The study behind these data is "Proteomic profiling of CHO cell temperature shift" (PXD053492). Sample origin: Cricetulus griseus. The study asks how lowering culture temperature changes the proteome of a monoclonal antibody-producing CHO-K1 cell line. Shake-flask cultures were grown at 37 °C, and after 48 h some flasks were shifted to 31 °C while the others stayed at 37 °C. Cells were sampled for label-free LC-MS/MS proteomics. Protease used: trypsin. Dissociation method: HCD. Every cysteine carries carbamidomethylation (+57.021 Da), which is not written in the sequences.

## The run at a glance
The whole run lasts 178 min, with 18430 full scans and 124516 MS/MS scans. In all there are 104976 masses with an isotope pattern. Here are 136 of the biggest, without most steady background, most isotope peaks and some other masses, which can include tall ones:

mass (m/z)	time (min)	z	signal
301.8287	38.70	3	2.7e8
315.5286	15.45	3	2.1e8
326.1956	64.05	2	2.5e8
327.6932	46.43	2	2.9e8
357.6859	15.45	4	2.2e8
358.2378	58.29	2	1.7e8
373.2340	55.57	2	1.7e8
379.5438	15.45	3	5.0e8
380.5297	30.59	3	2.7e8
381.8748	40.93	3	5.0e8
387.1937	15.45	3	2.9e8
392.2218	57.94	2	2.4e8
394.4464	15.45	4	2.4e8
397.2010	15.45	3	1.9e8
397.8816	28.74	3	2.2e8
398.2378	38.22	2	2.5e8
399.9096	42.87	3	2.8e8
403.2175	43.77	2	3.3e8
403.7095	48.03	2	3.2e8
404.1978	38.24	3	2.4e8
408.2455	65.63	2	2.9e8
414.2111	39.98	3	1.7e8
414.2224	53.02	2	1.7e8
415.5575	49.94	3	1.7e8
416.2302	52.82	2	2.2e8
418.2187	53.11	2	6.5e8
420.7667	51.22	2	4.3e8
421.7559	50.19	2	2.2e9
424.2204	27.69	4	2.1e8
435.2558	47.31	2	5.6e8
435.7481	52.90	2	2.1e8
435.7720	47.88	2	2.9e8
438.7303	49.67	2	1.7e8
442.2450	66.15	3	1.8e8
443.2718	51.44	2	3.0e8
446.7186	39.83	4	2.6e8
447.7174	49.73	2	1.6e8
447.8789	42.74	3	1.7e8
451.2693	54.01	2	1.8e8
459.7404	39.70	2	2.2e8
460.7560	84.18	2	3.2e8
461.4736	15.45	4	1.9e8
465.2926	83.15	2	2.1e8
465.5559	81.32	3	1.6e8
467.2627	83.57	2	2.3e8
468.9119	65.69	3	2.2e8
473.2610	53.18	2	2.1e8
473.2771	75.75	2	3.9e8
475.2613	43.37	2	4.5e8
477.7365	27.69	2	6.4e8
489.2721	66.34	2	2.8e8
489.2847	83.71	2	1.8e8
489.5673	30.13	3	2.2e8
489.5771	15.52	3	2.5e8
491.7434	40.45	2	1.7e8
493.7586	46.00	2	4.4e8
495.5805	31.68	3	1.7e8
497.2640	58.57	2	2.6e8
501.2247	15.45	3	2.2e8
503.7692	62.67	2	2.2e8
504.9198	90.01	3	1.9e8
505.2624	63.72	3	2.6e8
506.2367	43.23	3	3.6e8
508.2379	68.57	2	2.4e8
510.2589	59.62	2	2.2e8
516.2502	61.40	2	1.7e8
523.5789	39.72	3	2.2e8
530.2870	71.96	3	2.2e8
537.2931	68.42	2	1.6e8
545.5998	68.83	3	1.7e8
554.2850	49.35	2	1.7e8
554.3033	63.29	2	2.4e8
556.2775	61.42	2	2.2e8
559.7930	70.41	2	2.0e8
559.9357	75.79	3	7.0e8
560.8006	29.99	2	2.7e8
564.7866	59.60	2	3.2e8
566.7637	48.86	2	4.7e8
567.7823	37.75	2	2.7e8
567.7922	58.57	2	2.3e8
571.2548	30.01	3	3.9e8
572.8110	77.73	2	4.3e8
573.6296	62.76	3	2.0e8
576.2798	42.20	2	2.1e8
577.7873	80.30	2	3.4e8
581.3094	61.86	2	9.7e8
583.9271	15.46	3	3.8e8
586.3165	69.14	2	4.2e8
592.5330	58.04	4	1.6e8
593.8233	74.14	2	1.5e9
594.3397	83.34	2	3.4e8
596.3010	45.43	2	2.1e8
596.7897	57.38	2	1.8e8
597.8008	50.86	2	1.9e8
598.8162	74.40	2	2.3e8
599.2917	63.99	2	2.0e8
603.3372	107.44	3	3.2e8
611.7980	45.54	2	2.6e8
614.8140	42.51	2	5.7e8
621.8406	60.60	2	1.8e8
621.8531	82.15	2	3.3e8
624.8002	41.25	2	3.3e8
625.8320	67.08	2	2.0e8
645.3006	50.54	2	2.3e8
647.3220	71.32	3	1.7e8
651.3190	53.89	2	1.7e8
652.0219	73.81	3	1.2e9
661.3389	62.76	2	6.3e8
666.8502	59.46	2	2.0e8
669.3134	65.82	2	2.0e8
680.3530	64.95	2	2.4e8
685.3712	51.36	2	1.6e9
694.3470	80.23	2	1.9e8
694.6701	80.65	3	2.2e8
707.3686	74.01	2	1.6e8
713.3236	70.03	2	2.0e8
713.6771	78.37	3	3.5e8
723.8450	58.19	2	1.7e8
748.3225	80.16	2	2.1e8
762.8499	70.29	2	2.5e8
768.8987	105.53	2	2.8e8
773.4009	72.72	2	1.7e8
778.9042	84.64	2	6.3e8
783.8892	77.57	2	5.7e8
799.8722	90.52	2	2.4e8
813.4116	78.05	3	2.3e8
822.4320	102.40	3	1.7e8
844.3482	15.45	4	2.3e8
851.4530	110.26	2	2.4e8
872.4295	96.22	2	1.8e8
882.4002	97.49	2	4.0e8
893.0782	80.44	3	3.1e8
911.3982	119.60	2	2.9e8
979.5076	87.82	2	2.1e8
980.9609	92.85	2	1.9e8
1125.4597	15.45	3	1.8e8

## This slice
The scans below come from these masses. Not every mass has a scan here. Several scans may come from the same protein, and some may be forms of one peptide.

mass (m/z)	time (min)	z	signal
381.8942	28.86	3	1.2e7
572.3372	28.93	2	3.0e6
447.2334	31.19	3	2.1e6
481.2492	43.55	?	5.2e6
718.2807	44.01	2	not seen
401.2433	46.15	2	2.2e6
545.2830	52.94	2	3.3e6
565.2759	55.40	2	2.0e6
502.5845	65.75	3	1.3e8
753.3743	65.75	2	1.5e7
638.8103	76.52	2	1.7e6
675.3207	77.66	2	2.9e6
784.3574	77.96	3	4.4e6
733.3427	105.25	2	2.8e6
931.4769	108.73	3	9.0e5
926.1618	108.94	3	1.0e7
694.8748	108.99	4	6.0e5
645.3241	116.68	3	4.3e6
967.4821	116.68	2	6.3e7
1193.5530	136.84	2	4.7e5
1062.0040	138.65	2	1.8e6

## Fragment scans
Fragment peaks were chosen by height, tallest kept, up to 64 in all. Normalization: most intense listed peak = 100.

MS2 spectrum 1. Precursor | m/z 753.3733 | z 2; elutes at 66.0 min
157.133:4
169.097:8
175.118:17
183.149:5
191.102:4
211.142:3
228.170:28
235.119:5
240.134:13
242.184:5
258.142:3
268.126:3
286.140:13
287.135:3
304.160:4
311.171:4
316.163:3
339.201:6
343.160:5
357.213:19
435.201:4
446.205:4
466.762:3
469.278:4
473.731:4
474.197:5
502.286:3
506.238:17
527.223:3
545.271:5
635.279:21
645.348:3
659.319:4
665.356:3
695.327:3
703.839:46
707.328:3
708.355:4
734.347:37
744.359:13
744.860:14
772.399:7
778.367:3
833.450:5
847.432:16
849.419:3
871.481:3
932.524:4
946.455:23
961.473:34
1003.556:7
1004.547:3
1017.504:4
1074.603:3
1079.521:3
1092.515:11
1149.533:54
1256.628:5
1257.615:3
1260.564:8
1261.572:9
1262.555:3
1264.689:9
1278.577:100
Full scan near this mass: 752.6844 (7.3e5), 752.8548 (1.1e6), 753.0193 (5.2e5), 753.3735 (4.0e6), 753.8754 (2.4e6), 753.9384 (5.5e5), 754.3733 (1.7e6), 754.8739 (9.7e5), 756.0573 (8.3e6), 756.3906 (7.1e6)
Candidate: VKEGMNIVEAMER - very high
From: Peptidyl-prolyl cis-trans isomerase A (PPIA, P14851)
Peak assignments:
- y1, 175.118
- y2, 304.160
- y3, 435.201
- y4, 506.238
- y5, 635.279
- y6, 734.347
- y7, 847.432
- y8, 961.473
- y9, 1092.515
- y10, 1149.533
- y11, 1278.577
- y12^2+, 703.839
- b2, 228.170
- b3, 357.213
- b5, 545.271
- b6, 659.319
- b7, 772.399
- y2-NH3, 287.135
- y11-H2O, 1260.564
- y12-NH3^2+, 695.327
- b2-NH3, 211.142
- b3-H2O, 339.201
- p-NH3^2+, 744.860
- internal-KE-H2O, 240.134
- internal-KE, 258.142
- internal-KEGM, 446.205
- y11-H2O 13C, 1261.572

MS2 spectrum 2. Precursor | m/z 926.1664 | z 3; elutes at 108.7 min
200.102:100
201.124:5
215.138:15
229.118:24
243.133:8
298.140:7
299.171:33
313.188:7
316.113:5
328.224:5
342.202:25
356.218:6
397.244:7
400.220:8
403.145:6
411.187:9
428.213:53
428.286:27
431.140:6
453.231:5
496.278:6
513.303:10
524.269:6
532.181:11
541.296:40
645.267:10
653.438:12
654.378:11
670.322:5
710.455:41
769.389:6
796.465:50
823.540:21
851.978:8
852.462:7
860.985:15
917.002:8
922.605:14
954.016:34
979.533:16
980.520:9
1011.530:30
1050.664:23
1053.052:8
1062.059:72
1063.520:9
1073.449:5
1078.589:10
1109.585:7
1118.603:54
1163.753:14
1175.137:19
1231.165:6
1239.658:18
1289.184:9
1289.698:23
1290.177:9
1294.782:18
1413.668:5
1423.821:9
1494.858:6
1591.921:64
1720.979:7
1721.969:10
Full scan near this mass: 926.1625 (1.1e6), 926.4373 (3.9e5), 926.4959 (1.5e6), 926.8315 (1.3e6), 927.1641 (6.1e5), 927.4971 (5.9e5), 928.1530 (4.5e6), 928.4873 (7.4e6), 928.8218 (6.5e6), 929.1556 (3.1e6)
Candidate: AQVEIITDGEEPAEMIQVLGPKPALK - very high
From: Macrophage-capping protein (Capg, A0A8C2LBR7)
Peak assignments:
- y4, 428.286
- y6, 653.438
- y7, 710.455
- y8, 823.540
- y9, 922.605
- y10, 1050.664
- y11, 1163.753
- y12, 1294.782
- y13, 1423.821
- y14, 1494.858
- y15, 1591.921
- y15^2+, 796.465
- y16, 1720.979
- y16^2+, 860.985
- y18^2+, 954.016
- y19^2+, 1011.530
- y20^2+, 1062.059
- y21^2+, 1118.603
- y22^2+, 1175.137
- y23^2+, 1239.658
- y24^2+, 1289.184
- b2, 200.102
- b3, 299.171
- b4, 428.213
- b5, 541.296
- b6, 654.378
- y16-H2O^2+, 851.978
- y17-NH3^2+, 917.002
- y20-H2O^2+, 1053.052
- y21-H2O^2+, 1109.585
- b4-NH3, 411.187
- b5-NH3, 524.269
- a4, 400.220
- a5, 513.303
- internal-VE-CO, 201.124
- internal-IT, 215.138
- internal-VE, 229.118
- internal-EI, 243.133
- internal-EPA, 298.140
- internal-GEE, 316.113
- internal-IIT, 328.224
- internal-VEI, 342.202
- internal-EII, 356.218
- internal-TDGE, 403.145
- internal-DGEE, 431.140
- internal-PAEMIQ, 670.322
- y16 13C, 1721.969

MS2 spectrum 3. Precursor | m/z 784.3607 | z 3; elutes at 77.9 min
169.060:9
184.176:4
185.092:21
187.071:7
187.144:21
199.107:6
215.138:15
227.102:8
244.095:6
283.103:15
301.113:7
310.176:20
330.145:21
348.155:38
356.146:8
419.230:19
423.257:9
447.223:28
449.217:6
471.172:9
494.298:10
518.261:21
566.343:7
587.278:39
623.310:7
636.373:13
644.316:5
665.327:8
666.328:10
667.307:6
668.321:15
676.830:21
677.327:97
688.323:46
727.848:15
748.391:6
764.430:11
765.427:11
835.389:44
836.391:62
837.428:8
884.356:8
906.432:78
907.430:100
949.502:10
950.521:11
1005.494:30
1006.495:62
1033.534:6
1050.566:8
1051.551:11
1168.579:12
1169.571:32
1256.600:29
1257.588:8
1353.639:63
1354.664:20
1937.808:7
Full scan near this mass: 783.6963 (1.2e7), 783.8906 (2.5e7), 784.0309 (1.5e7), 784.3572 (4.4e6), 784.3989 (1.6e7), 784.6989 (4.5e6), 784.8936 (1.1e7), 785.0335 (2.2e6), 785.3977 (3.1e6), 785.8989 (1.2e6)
Candidate: EGNPEEDLTADQTNAQAAALYK selected as M+2 - low / EGNPEEDLTADQ(deam)TNAQAAALYK selected as M+1 - very low / EGNPEEDLTADQTN(deam)AQAAALYK selected as M+1 - very low
Deamidation and a 13C precursor both add about 1 Da.
From: Macrophage-capping protein (Capg, A0A8C2LBR7)
Peak assignments, taking the likeliest candidate:
- y2, 310.176
- y3, 423.257
- y4, 494.298
- y6, 636.373
- y7, 764.430
- y9, 949.502
- y10, 1050.566
- b2, 187.071
- b3, 301.113
- b8, 884.356
- y10-NH3, 1033.534
- b2-H2O, 169.060
- b3-H2O, 283.103
- y7 13C, 765.427

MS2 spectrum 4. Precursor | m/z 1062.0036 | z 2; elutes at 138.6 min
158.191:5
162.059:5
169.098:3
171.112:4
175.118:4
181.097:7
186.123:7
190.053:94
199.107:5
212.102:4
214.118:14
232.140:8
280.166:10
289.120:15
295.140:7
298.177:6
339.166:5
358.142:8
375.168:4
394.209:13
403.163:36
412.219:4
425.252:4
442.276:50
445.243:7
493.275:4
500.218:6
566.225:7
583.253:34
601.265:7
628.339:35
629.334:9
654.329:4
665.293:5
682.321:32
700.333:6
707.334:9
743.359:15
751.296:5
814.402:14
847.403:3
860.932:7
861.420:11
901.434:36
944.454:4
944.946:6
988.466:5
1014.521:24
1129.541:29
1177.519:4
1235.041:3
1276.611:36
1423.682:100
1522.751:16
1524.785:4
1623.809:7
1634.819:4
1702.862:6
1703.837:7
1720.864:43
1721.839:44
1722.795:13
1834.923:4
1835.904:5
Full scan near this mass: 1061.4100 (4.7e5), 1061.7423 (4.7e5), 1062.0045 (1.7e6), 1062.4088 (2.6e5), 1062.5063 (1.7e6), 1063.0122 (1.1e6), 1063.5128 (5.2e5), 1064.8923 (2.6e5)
Candidate: (ac)-M(ox)VNPTVFFDISADGEPLGR - very high
From: Peptidyl-prolyl cis-trans isomerase A (PPIA, P14851)
Peak assignments:
- y1, 175.118
- y2, 232.140
- y4, 442.276
- y6, 628.339
- y7, 743.359
- y8, 814.402
- y9, 901.434
- y10, 1014.521
- y11, 1129.541
- y12, 1276.611
- y13, 1423.682
- y14, 1522.751
- y15, 1623.809
- y16, 1720.864
- y16^2+, 860.932
- b1, 190.053
- b2, 289.120
- b3, 403.163
- b4, 500.218
- b5, 601.265
- b6, 700.333
- b7, 847.403
- y4-NH3, 425.252
- y16-H2O, 1702.862
- y16-NH3, 1703.837
- b3-CH4SO, 339.166
- b5-H2O, 583.253
- b6-H2O, 682.321
- a1, 162.059
- a3, 375.168
- internal-LG, 171.112
- internal-PT-H2O, 181.097
- internal-VN-CO, 186.123
- internal-PT, 199.107
- internal-NP, 212.102
- internal-VN, 214.118
- internal-PTV-H2O, 280.166
- internal-PTV, 298.177
- internal-VFF, 394.209
- internal-VNPT, 412.219
- internal-PTVF, 445.243
- internal-PTVFFD, 707.334

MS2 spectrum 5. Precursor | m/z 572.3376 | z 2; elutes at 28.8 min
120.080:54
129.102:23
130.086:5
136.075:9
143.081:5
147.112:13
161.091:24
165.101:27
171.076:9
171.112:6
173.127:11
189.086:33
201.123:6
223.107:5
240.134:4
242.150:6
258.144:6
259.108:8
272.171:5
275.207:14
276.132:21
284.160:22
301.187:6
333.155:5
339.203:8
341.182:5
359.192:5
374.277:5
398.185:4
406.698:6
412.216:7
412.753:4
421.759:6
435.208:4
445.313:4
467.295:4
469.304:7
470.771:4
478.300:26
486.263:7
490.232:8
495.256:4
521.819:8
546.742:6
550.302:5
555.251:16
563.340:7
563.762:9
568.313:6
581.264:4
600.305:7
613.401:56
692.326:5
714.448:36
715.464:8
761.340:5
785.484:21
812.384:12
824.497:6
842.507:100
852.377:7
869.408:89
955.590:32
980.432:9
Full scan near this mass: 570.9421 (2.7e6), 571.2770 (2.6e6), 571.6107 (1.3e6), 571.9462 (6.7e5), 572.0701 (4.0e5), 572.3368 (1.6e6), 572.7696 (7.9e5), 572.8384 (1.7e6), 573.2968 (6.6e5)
Candidate: TSLGATPAAVKK - very high
From: Macrophage-capping protein (Capg, A0A8C2LBR7)
Peak assignments:
- y1, 147.112
- y2, 275.207
- y3, 374.277
- y4, 445.313
- y6, 613.401
- y7, 714.448
- y8, 785.484
- y9, 842.507
- y9^2+, 421.759
- y10, 955.590
- y10^2+, 478.300
- y11^2+, 521.819
- b2, 189.086
- b4, 359.192
- y1-H2O, 129.102
- y1-NH3, 130.086
- y9-H2O, 824.497
- y9-H2O^2+, 412.753
- b2-H2O, 171.076
- b3-H2O, 284.160
- b4-H2O, 341.182
- b5-H2O, 412.216
- a2, 161.091
- internal-AA, 143.081
- internal-LG, 171.112
- internal-SL-CO, 173.127
- internal-SL, 201.123
- internal-PAA, 240.134
- internal-LGA, 242.150
- internal-SLG, 258.144
- internal-PAAV, 339.203
- internal-PAAVK, 467.295
Probably co-isolated: FQGPDNGQGPK (2+), giving b2 276.132, y3 301.187, b3 333.155, y5 486.263, y6 600.305, y8 812.384, y9 869.408

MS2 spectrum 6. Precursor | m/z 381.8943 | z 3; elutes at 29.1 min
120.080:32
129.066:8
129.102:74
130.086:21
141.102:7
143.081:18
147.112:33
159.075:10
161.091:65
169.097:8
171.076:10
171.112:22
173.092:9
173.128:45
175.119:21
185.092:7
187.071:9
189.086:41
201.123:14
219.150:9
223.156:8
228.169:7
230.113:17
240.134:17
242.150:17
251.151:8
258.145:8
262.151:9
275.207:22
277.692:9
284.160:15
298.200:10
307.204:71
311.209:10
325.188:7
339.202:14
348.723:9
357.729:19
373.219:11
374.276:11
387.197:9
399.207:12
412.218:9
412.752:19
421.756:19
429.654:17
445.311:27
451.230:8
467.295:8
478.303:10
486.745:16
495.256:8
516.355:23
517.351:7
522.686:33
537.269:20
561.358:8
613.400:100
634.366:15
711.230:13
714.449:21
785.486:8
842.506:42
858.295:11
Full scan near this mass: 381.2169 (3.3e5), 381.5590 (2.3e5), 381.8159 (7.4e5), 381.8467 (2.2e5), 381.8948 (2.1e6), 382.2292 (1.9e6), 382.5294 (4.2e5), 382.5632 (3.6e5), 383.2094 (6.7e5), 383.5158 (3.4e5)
Same neutral mass as scan 5, at another charge and at about the same time. Shared peaks include scan 5's y3, y4, y6, y7, y8, y9, y9^2+ and y10^2+.
Candidate: TSLGATPAAVKK - very high
From: Macrophage-capping protein (Capg, A0A8C2LBR7)
Peak assignments:
- y1, 147.112
- y2, 275.207
- y3, 374.276
- y4, 445.311
- y4^2+, 223.156
- y5, 516.355
- y6, 613.400
- y6^2+, 307.204
- y7, 714.449
- y7^2+, 357.729
- y8, 785.486
- y9, 842.506
- y9^2+, 421.756
- y10^2+, 478.303
- b2, 189.086
- y1-H2O, 129.102
- y1-NH3, 130.086
- y7-H2O^2+, 348.723
- y9-H2O^2+, 412.752
- b2-H2O, 171.076
- b3-H2O, 284.160
- b5-H2O, 412.218
- a2, 161.091
- internal-GA, 129.066
- internal-PA-CO, 141.102
- internal-AA, 143.081
- internal-PA, 169.097
- internal-LG, 171.112
- internal-AT, 173.092
- internal-SL-CO, 173.128
- internal-SL, 201.123
- internal-VK, 228.169
- internal-GAT, 230.113
- internal-PAA, 240.134
- internal-LGA, 242.150
- internal-SLG, 258.145
- internal-PAAV, 339.202
- internal-PAAVK, 467.295

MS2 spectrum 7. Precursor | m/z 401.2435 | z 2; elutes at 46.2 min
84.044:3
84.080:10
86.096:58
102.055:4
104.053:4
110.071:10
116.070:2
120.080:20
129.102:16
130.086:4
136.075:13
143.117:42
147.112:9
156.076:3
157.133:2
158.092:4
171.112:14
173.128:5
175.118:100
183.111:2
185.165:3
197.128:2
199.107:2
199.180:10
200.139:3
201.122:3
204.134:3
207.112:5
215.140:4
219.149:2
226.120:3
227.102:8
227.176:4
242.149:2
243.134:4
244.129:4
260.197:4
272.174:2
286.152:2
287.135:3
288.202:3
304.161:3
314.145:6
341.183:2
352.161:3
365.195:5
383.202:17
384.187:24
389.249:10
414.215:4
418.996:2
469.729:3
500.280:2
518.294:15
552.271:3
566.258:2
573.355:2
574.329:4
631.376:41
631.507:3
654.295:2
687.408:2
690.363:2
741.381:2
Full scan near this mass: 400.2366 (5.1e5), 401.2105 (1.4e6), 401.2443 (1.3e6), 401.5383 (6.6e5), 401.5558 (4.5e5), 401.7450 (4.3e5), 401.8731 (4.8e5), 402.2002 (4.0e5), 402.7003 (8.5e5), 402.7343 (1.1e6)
Candidate: AVLETIR - very high
From: RNA helicase aquarius (Aqr, A0A8C2MRH8)
Peak assignments:
- y1, 175.118
- y2, 288.202
- y3, 389.249
- y4, 518.294
- y5, 631.376
- b2, 171.112
- y1-NH3, 158.092
- y4-H2O, 500.280
- a2, 143.117
- internal-TI-H2O, 197.128
- internal-TI, 215.140
- internal-LE, 243.134
- immonium E-H2O, 84.044
- immonium L/I, 86.096
- immonium E, 102.055

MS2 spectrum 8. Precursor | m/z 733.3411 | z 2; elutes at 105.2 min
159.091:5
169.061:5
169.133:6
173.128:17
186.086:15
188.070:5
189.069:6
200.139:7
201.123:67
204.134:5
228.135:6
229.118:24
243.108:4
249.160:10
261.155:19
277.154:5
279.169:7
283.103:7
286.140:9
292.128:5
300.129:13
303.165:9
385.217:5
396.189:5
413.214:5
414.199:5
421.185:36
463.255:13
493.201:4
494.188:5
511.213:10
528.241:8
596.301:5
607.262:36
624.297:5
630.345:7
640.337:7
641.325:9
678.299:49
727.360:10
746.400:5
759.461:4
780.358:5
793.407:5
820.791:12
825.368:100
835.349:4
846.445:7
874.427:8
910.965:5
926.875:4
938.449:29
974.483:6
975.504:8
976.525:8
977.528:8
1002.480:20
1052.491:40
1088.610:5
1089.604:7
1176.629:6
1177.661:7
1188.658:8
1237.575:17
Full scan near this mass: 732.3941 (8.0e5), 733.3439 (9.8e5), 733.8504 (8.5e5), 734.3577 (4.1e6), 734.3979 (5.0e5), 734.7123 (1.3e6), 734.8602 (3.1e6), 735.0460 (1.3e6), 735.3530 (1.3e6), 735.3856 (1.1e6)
Candidate: DLGQNIFAWCGGK - very high
From: Macrophage-capping protein (Capg, A0A8C2LBR7)
Peak assignments:
- y2, 204.134
- y3, 261.155
- y4, 421.185
- y5, 607.262
- y6, 678.299
- y7, 825.368
- y8, 938.449
- y9, 1052.491
- y11, 1237.575
- b2, 229.118
- b3, 286.140
- b4, 414.199
- b5, 528.241
- b6, 641.325
- b4-H2O, 396.189
- b5-NH3, 511.213
- b6-NH3, 624.297
- a2, 201.123
- internal-GQ, 186.086
- internal-NI-CO, 200.139
- internal-NI, 228.135
- internal-QN, 243.108
- internal-GQN, 300.129
- internal-LGQN, 413.214
- immonium W, 159.091

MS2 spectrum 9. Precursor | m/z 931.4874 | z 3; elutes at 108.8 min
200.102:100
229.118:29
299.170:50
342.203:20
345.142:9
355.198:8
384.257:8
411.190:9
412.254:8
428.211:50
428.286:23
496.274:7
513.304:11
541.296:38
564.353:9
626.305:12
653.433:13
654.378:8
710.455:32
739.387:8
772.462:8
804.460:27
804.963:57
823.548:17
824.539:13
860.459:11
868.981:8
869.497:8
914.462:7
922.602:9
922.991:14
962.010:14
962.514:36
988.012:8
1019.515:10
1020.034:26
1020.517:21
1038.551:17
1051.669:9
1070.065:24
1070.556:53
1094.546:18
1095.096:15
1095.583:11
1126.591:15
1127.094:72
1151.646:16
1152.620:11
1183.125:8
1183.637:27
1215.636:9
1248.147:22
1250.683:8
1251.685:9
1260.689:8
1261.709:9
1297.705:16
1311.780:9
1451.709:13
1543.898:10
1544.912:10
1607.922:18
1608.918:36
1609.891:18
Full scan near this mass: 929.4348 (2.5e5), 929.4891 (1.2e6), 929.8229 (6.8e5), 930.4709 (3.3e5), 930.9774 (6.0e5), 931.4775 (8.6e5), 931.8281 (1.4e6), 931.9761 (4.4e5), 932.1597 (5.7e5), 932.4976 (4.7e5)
Compared with scan 2, this peptide measures about 15.96 Da heavier. The peaks in common include scan 2's b4, b5, b6, y4, y6, y7, y8 and y9. Shifted by that mass, divided by the ion's charge: that scan's y15^2+ to 804.460, y16^2+ to 868.981, y18^2+ to 962.010, y19^2+ to 1019.515, y20^2+ to 1070.065.
Candidate: AQVEIITDGEEPAEM(ox)IQVLGPKPALK - very high
From: Macrophage-capping protein (Capg, A0A8C2LBR7)
Peak assignments:
- y4, 428.286
- y6, 653.433
- y7, 710.455
- y8, 823.548
- y9, 922.602
- y15, 1607.922
- y15^2+, 804.460
- y16^2+, 868.981
- y18^2+, 962.010
- y19^2+, 1019.515
- y20^2+, 1070.065
- y21^2+, 1126.591
- b2, 200.102
- b3, 299.170
- b4, 428.211
- b5, 541.296
- b6, 654.378
- y15-CH4SO^2+, 772.462
- y16-NH3^2+, 860.459
- b4-NH3, 411.190
- a5, 513.304
- internal-VEI, 342.203

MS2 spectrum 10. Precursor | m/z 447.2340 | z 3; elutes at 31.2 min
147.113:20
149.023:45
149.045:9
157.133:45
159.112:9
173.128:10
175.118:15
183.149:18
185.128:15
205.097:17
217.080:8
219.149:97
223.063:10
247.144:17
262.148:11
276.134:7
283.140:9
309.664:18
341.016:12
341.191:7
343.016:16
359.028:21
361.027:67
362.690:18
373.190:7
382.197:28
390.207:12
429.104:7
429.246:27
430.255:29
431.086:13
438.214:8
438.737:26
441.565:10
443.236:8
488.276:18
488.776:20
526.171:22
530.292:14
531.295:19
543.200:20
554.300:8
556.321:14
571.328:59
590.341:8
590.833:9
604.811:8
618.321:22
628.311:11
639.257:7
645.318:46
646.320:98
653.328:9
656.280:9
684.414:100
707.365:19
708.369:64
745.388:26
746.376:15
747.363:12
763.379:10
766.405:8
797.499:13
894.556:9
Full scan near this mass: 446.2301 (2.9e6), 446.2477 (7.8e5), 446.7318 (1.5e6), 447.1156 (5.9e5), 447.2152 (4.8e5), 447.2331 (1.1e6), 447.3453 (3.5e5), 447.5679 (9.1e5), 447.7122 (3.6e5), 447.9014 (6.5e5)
Candidate: CGNNPLIGRPNK - very high
From: RNA helicase aquarius (Aqr, A0A8C2MRH8)
Peak assignments:
- y1, 147.113
- y5, 571.328
- y6, 684.414
- y7, 797.499
- y8, 894.556
- y11^2+, 590.341
- b5, 543.200
- b6, 656.280
- y5-NH3, 554.300
- b5-NH3, 526.171
- b6-NH3, 639.257
- p-NH3^3+, 441.565

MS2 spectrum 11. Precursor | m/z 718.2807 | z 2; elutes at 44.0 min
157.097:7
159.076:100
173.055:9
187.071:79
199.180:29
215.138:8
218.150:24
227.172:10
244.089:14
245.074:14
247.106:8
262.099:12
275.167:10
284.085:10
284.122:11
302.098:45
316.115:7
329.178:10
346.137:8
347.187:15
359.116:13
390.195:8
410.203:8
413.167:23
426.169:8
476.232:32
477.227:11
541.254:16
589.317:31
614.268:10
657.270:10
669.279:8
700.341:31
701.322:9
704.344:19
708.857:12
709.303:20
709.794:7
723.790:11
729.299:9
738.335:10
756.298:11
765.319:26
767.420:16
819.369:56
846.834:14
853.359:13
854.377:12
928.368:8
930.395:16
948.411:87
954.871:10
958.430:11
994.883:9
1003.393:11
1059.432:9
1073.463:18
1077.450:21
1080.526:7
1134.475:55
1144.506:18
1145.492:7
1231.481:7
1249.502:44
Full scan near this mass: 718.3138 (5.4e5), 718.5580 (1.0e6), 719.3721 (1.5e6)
Candidate: DADGEEDDIEEAK - high
From: RNA helicase aquarius (Aqr, A0A8C2MRH8)
Peak assignments:
- y2, 218.150
- y3, 347.187
- y4, 476.232
- y5, 589.317
- y6, 704.344
- y7, 819.369
- y8, 948.411
- y9, 1077.450
- y10, 1134.475
- y11, 1249.502
- b2, 187.071
- b3, 302.098
- b4, 359.116
- y3-H2O, 329.178
- y8-H2O, 930.395
- y9-H2O, 1059.432
- y11-H2O, 1231.481
- b3-H2O, 284.085
- a2, 159.076
- internal-DG, 173.055
- internal-ADG, 244.089
- internal-ED, 245.074
- internal-GEE, 316.115

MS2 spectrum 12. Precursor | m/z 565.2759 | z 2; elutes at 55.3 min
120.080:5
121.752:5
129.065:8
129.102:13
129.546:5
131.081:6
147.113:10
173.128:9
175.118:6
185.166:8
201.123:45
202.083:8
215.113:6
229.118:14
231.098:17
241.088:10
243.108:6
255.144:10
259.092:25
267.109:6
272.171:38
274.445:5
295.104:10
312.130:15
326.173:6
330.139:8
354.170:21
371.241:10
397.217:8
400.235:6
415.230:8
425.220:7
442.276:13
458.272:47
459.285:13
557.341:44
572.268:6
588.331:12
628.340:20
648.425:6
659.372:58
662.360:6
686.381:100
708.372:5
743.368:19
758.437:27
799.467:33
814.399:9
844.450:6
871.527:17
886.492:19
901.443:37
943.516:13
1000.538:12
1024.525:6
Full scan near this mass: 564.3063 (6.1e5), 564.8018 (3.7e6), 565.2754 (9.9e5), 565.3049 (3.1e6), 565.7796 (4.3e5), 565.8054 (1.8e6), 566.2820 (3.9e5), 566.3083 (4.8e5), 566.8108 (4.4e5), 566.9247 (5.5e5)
Compared with scan 4, this peptide measures about 993.46 Da lighter. Shared peaks include that scan's y1, y4, y6, y7, y8 and y9.
Candidate: DISADGEPLGR - very high
From: Peptidyl-prolyl cis-trans isomerase A (PPIA, P14851)
Peak assignments:
- y1, 175.118
- y4, 442.276
- y6, 628.340
- y7, 743.368
- y8, 814.399
- y9, 901.443
- b2, 229.118
- y2-NH3, 215.113
- a2, 201.123

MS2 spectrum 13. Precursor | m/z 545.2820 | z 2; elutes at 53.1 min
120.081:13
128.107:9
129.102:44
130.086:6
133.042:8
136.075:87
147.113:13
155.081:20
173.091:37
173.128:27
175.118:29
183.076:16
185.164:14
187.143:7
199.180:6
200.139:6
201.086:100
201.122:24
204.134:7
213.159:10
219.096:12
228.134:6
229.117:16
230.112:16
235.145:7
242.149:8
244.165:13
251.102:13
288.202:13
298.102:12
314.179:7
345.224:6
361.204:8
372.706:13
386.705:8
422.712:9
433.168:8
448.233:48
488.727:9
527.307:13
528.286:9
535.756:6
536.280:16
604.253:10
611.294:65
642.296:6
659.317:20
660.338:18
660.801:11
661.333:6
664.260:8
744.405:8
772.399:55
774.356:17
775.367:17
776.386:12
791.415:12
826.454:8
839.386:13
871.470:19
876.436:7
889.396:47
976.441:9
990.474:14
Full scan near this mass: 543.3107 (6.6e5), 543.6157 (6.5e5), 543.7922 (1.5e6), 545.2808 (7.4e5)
Compared with scan 1, this peptide measures about 416.18 Da lighter. Shared peaks include scan 1's b6 and b7. Moved by the same mass: scan 1's y5 to 219.096 (y2 here).
Candidate: VKEGMNIVEA - moderate
From: Peptidyl-prolyl cis-trans isomerase A (PPIA, P14851), if the peptide is right
Peak assignments:
- y2, 219.096
- b6, 659.317
- b7, 772.399
- b7^2+, 386.705
- b8, 871.470
- y2-H2O, 201.086
- b6-NH3, 642.296
- a7, 744.405
- p-H2O^2+, 536.280

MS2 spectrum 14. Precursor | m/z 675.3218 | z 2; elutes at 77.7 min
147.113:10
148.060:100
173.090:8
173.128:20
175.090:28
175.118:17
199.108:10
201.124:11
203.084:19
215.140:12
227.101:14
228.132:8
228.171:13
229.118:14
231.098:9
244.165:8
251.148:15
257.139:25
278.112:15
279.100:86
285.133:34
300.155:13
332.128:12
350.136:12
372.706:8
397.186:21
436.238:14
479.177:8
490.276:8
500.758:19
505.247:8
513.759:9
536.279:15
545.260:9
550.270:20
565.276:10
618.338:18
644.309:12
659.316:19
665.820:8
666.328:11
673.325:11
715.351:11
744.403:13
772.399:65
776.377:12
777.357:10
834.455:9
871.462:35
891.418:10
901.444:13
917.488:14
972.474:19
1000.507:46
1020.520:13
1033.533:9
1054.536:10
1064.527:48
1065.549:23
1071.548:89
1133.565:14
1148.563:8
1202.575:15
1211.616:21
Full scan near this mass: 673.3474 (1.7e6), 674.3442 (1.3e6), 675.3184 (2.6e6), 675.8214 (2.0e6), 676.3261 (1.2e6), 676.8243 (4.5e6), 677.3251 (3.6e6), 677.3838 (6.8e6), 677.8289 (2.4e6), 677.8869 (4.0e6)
Against scan 1, the neutral mass is about 156.10 Da lighter. The peaks in common include scan 1's b2, b6 and b7. Moved by the same mass: that scan's y2 to 148.060 (y1 here), y3 to 279.100 (y2 here), y4 to 350.136 (y3 here), y5 to 479.177 (y4 here).
Candidate: VKEGMNIVEAME - very high
From: Peptidyl-prolyl cis-trans isomerase A (PPIA, P14851)
Peak assignments:
- y1, 148.060
- y2, 279.100
- y3, 350.136
- y4, 479.177
- b2, 228.171
- b6, 659.316
- b7, 772.399
- b8, 871.462
- b8^2+, 436.238
- b9, 1000.507
- b9^2+, 500.758
- b10, 1071.548
- b10^2+, 536.279
- b11, 1202.575
- y3-H2O, 332.128
- y6-H2O, 673.325
- a7, 744.403
- internal-AM-CO, 175.090
- internal-VE-CO, 201.124
- internal-AM, 203.084
- internal-NI, 228.132
- internal-VE, 229.118
- internal-VEA, 300.155

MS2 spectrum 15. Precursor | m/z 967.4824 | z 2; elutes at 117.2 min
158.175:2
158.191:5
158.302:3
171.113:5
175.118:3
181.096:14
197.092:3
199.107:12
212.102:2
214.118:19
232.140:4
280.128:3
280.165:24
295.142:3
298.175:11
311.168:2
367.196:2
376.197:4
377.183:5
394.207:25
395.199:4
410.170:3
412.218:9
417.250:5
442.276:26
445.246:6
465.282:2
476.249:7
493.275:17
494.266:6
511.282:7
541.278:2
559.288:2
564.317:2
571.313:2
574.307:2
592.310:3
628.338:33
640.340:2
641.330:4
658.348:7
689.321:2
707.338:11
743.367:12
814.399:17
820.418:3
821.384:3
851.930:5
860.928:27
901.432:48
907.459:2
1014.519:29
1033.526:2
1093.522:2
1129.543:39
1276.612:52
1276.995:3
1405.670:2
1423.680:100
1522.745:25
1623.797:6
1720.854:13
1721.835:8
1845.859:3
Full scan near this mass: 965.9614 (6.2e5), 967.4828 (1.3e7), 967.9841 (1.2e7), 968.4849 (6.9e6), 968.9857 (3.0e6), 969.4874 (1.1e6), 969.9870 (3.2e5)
Compared with scan 12, the neutral mass is about 804.41 Da heavier. The peaks in common include that scan's y1, y4, y6, y7, y8 and y9. Shifted by that mass: scan 12's b2 to 1033.526 (b9 here).
Candidate: VNPTVFFDISADGEPLGR - very high
From: Peptidyl-prolyl cis-trans isomerase A (PPIA, P14851)
Peak assignments:
- y1, 175.118
- y2, 232.140
- y4, 442.276
- y5, 571.313
- y6, 628.338
- y7, 743.367
- y8, 814.399
- y9, 901.432
- y10, 1014.519
- y11, 1129.543
- y12, 1276.612
- y13, 1423.680
- y14, 1522.745
- y15, 1623.797
- y16, 1720.854
- y16^2+, 860.928
- b2, 214.118
- b3, 311.168
- b4, 412.218
- b5, 511.282
- b6, 658.348
- b9, 1033.526
- y13-H2O, 1405.670
- y16-H2O^2+, 851.930
- b2-NH3, 197.092
- b4-H2O, 394.207
- b5-H2O, 493.275
- b6-H2O, 640.340
- b6-NH3, 641.330
- internal-LG, 171.113
- internal-PT-H2O, 181.096
- internal-PT, 199.107
- internal-NP, 212.102
- internal-PTV-H2O, 280.165
- internal-FF, 295.142
- internal-PTV, 298.175
- internal-FFD, 410.170
- internal-PTVF, 445.246
- internal-PTVFF, 592.310
- internal-PTVFFD, 707.338

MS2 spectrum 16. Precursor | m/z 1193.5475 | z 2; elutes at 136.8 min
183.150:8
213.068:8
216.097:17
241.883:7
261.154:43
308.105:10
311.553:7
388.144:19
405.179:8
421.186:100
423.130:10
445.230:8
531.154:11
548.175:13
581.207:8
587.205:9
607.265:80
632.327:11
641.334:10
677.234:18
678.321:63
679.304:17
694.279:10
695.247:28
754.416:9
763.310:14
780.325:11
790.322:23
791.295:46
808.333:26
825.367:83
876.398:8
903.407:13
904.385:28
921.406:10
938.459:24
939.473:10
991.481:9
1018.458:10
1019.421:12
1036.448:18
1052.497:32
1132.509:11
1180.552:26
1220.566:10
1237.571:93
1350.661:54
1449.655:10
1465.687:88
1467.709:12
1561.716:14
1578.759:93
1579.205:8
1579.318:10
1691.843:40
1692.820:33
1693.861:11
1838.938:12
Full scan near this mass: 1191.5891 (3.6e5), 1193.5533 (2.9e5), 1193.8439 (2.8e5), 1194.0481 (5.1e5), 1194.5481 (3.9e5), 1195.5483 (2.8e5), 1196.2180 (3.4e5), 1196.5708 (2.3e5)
Relative to scan 8, the neutral mass is about 920.41 Da heavier. The peaks in common include that scan's y3, y4, y5, y7, y8, y9 and y11. Shifted by that mass: scan 8's b6 to 1561.716 (b14 here).
Candidate: NTGDCFILDLGQNIFAWCGGK - very high
From: Macrophage-capping protein (Capg, A0A8C2LBR7)
Peak assignments:
- y3, 261.154
- y4, 421.186
- y5, 607.265
- y7, 825.367
- y8, 938.459
- y9, 1052.497
- y10, 1180.552
- y11, 1237.571
- y12, 1350.661
- y13, 1465.687
- y14, 1578.759
- y15, 1691.843
- y16, 1838.938
- b2, 216.097
- b4, 388.144
- b5, 548.175
- b6, 695.247
- b7, 808.333
- b8, 921.406
- b9, 1036.448
- b14, 1561.716
- y11-NH3, 1220.566
- y17-NH3^2+, 991.481
- b5-NH3, 531.154
- b6-H2O, 677.234
- b7-H2O, 790.322
- b7-NH3, 791.295
- b8-H2O, 903.407
- b8-NH3, 904.385
- b9-NH3, 1019.421
- b10-NH3, 1132.509
- internal-CF, 308.105
- internal-DCF, 423.130

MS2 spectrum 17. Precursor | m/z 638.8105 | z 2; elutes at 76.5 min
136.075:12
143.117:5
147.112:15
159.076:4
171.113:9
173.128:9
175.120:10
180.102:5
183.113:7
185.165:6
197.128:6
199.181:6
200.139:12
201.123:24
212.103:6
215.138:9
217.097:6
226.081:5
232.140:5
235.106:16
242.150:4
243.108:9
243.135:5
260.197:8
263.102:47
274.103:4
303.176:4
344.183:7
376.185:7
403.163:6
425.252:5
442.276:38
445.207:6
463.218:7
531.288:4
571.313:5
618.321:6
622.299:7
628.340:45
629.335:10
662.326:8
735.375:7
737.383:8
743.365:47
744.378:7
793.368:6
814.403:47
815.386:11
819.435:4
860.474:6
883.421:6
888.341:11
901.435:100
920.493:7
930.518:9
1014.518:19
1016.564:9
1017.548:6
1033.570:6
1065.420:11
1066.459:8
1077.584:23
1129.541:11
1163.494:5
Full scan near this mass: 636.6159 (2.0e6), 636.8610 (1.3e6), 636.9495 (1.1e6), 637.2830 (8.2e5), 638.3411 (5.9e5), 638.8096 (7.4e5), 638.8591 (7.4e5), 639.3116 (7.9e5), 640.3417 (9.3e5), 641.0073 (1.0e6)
Compared with scan 12, this peptide measures about 147.07 Da heavier. Recurring here: that scan's y1, y4, y6, y7, y8 and y9. Moved by the same mass: scan 12's b2 to 376.185 (b3 here).
Candidate: FDISADGEPLGR - very high
From: Peptidyl-prolyl cis-trans isomerase A (PPIA, P14851)
Peak assignments:
- y1, 175.120
- y2, 232.140
- y4, 442.276
- y5, 571.313
- y6, 628.340
- y7, 743.365
- y8, 814.403
- y9, 901.435
- y10, 1014.518
- y11, 1129.541
- b2, 263.102
- b3, 376.185
- b4, 463.218
- y4-NH3, 425.252
- y9-H2O, 883.421
- b4-H2O, 445.207
- a2, 235.106
- internal-LG-CO, 143.117
- internal-SA, 159.076
- internal-LG, 171.113
- internal-IS-CO, 173.128
- internal-IS-H2O, 183.113
- internal-IS, 201.123
- internal-SAD, 274.103

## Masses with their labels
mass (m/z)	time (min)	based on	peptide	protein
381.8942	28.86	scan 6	TSLGATPAAVKK	Capg
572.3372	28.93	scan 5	TSLGATPAAVKK	Capg
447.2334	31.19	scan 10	CGNNPLIGRPNK	Aqr
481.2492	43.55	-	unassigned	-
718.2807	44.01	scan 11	DADGEEDDIEEAK	Aqr
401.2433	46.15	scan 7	AVLETIR	Aqr
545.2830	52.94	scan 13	VKEGMNIVEA (uncertain)	PPIA, if the peptide is right
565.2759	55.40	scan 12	DISADGEPLGR	PPIA
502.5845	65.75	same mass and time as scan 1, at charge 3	VKEGMNIVEAMER	PPIA
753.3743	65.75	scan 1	VKEGMNIVEAMER	PPIA
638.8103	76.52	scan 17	FDISADGEPLGR	PPIA
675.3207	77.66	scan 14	VKEGMNIVEAME	PPIA
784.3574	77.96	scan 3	EGNPEEDLTADQTNAQAAALYK selected as M+2 (uncertain)	Capg
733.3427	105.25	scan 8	DLGQNIFAWCGGK	Capg
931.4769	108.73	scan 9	AQVEIITDGEEPAEM(ox)IQVLGPKPALK	Capg
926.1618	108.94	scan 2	AQVEIITDGEEPAEMIQVLGPKPALK	Capg
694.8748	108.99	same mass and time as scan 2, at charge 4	AQVEIITDGEEPAEMIQVLGPKPALK	Capg
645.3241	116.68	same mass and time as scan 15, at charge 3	VNPTVFFDISADGEPLGR	PPIA
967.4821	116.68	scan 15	VNPTVFFDISADGEPLGR	PPIA
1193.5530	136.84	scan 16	NTGDCFILDLGQNIFAWCGGK	Capg
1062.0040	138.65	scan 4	(ac)-M(ox)VNPTVFFDISADGEPLGR	PPIA

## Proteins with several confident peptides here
- Scans 1, 4, 12, 14, 15 and 17: 6 peptides of Peptidyl-prolyl cis-trans isomerase A (PPIA, P14851). These scans cover residues 1-19 and 132-144 of its 164 residues. Scan 13 may belong here too.
- Scans 2, 3, 5, 6, 8, 9 and 16: 5 peptides of Macrophage-capping protein (Capg, A0A8C2LBR7). These scans cover residues 128-139, 162-182 and 207-254 of its 349 residues.
- Scans 7, 10 and 11: 3 peptides of RNA helicase aquarius (Aqr, A0A8C2MRH8). These scans cover residues 668-674, 763-775 and 1245-1256 of its 1484 residues.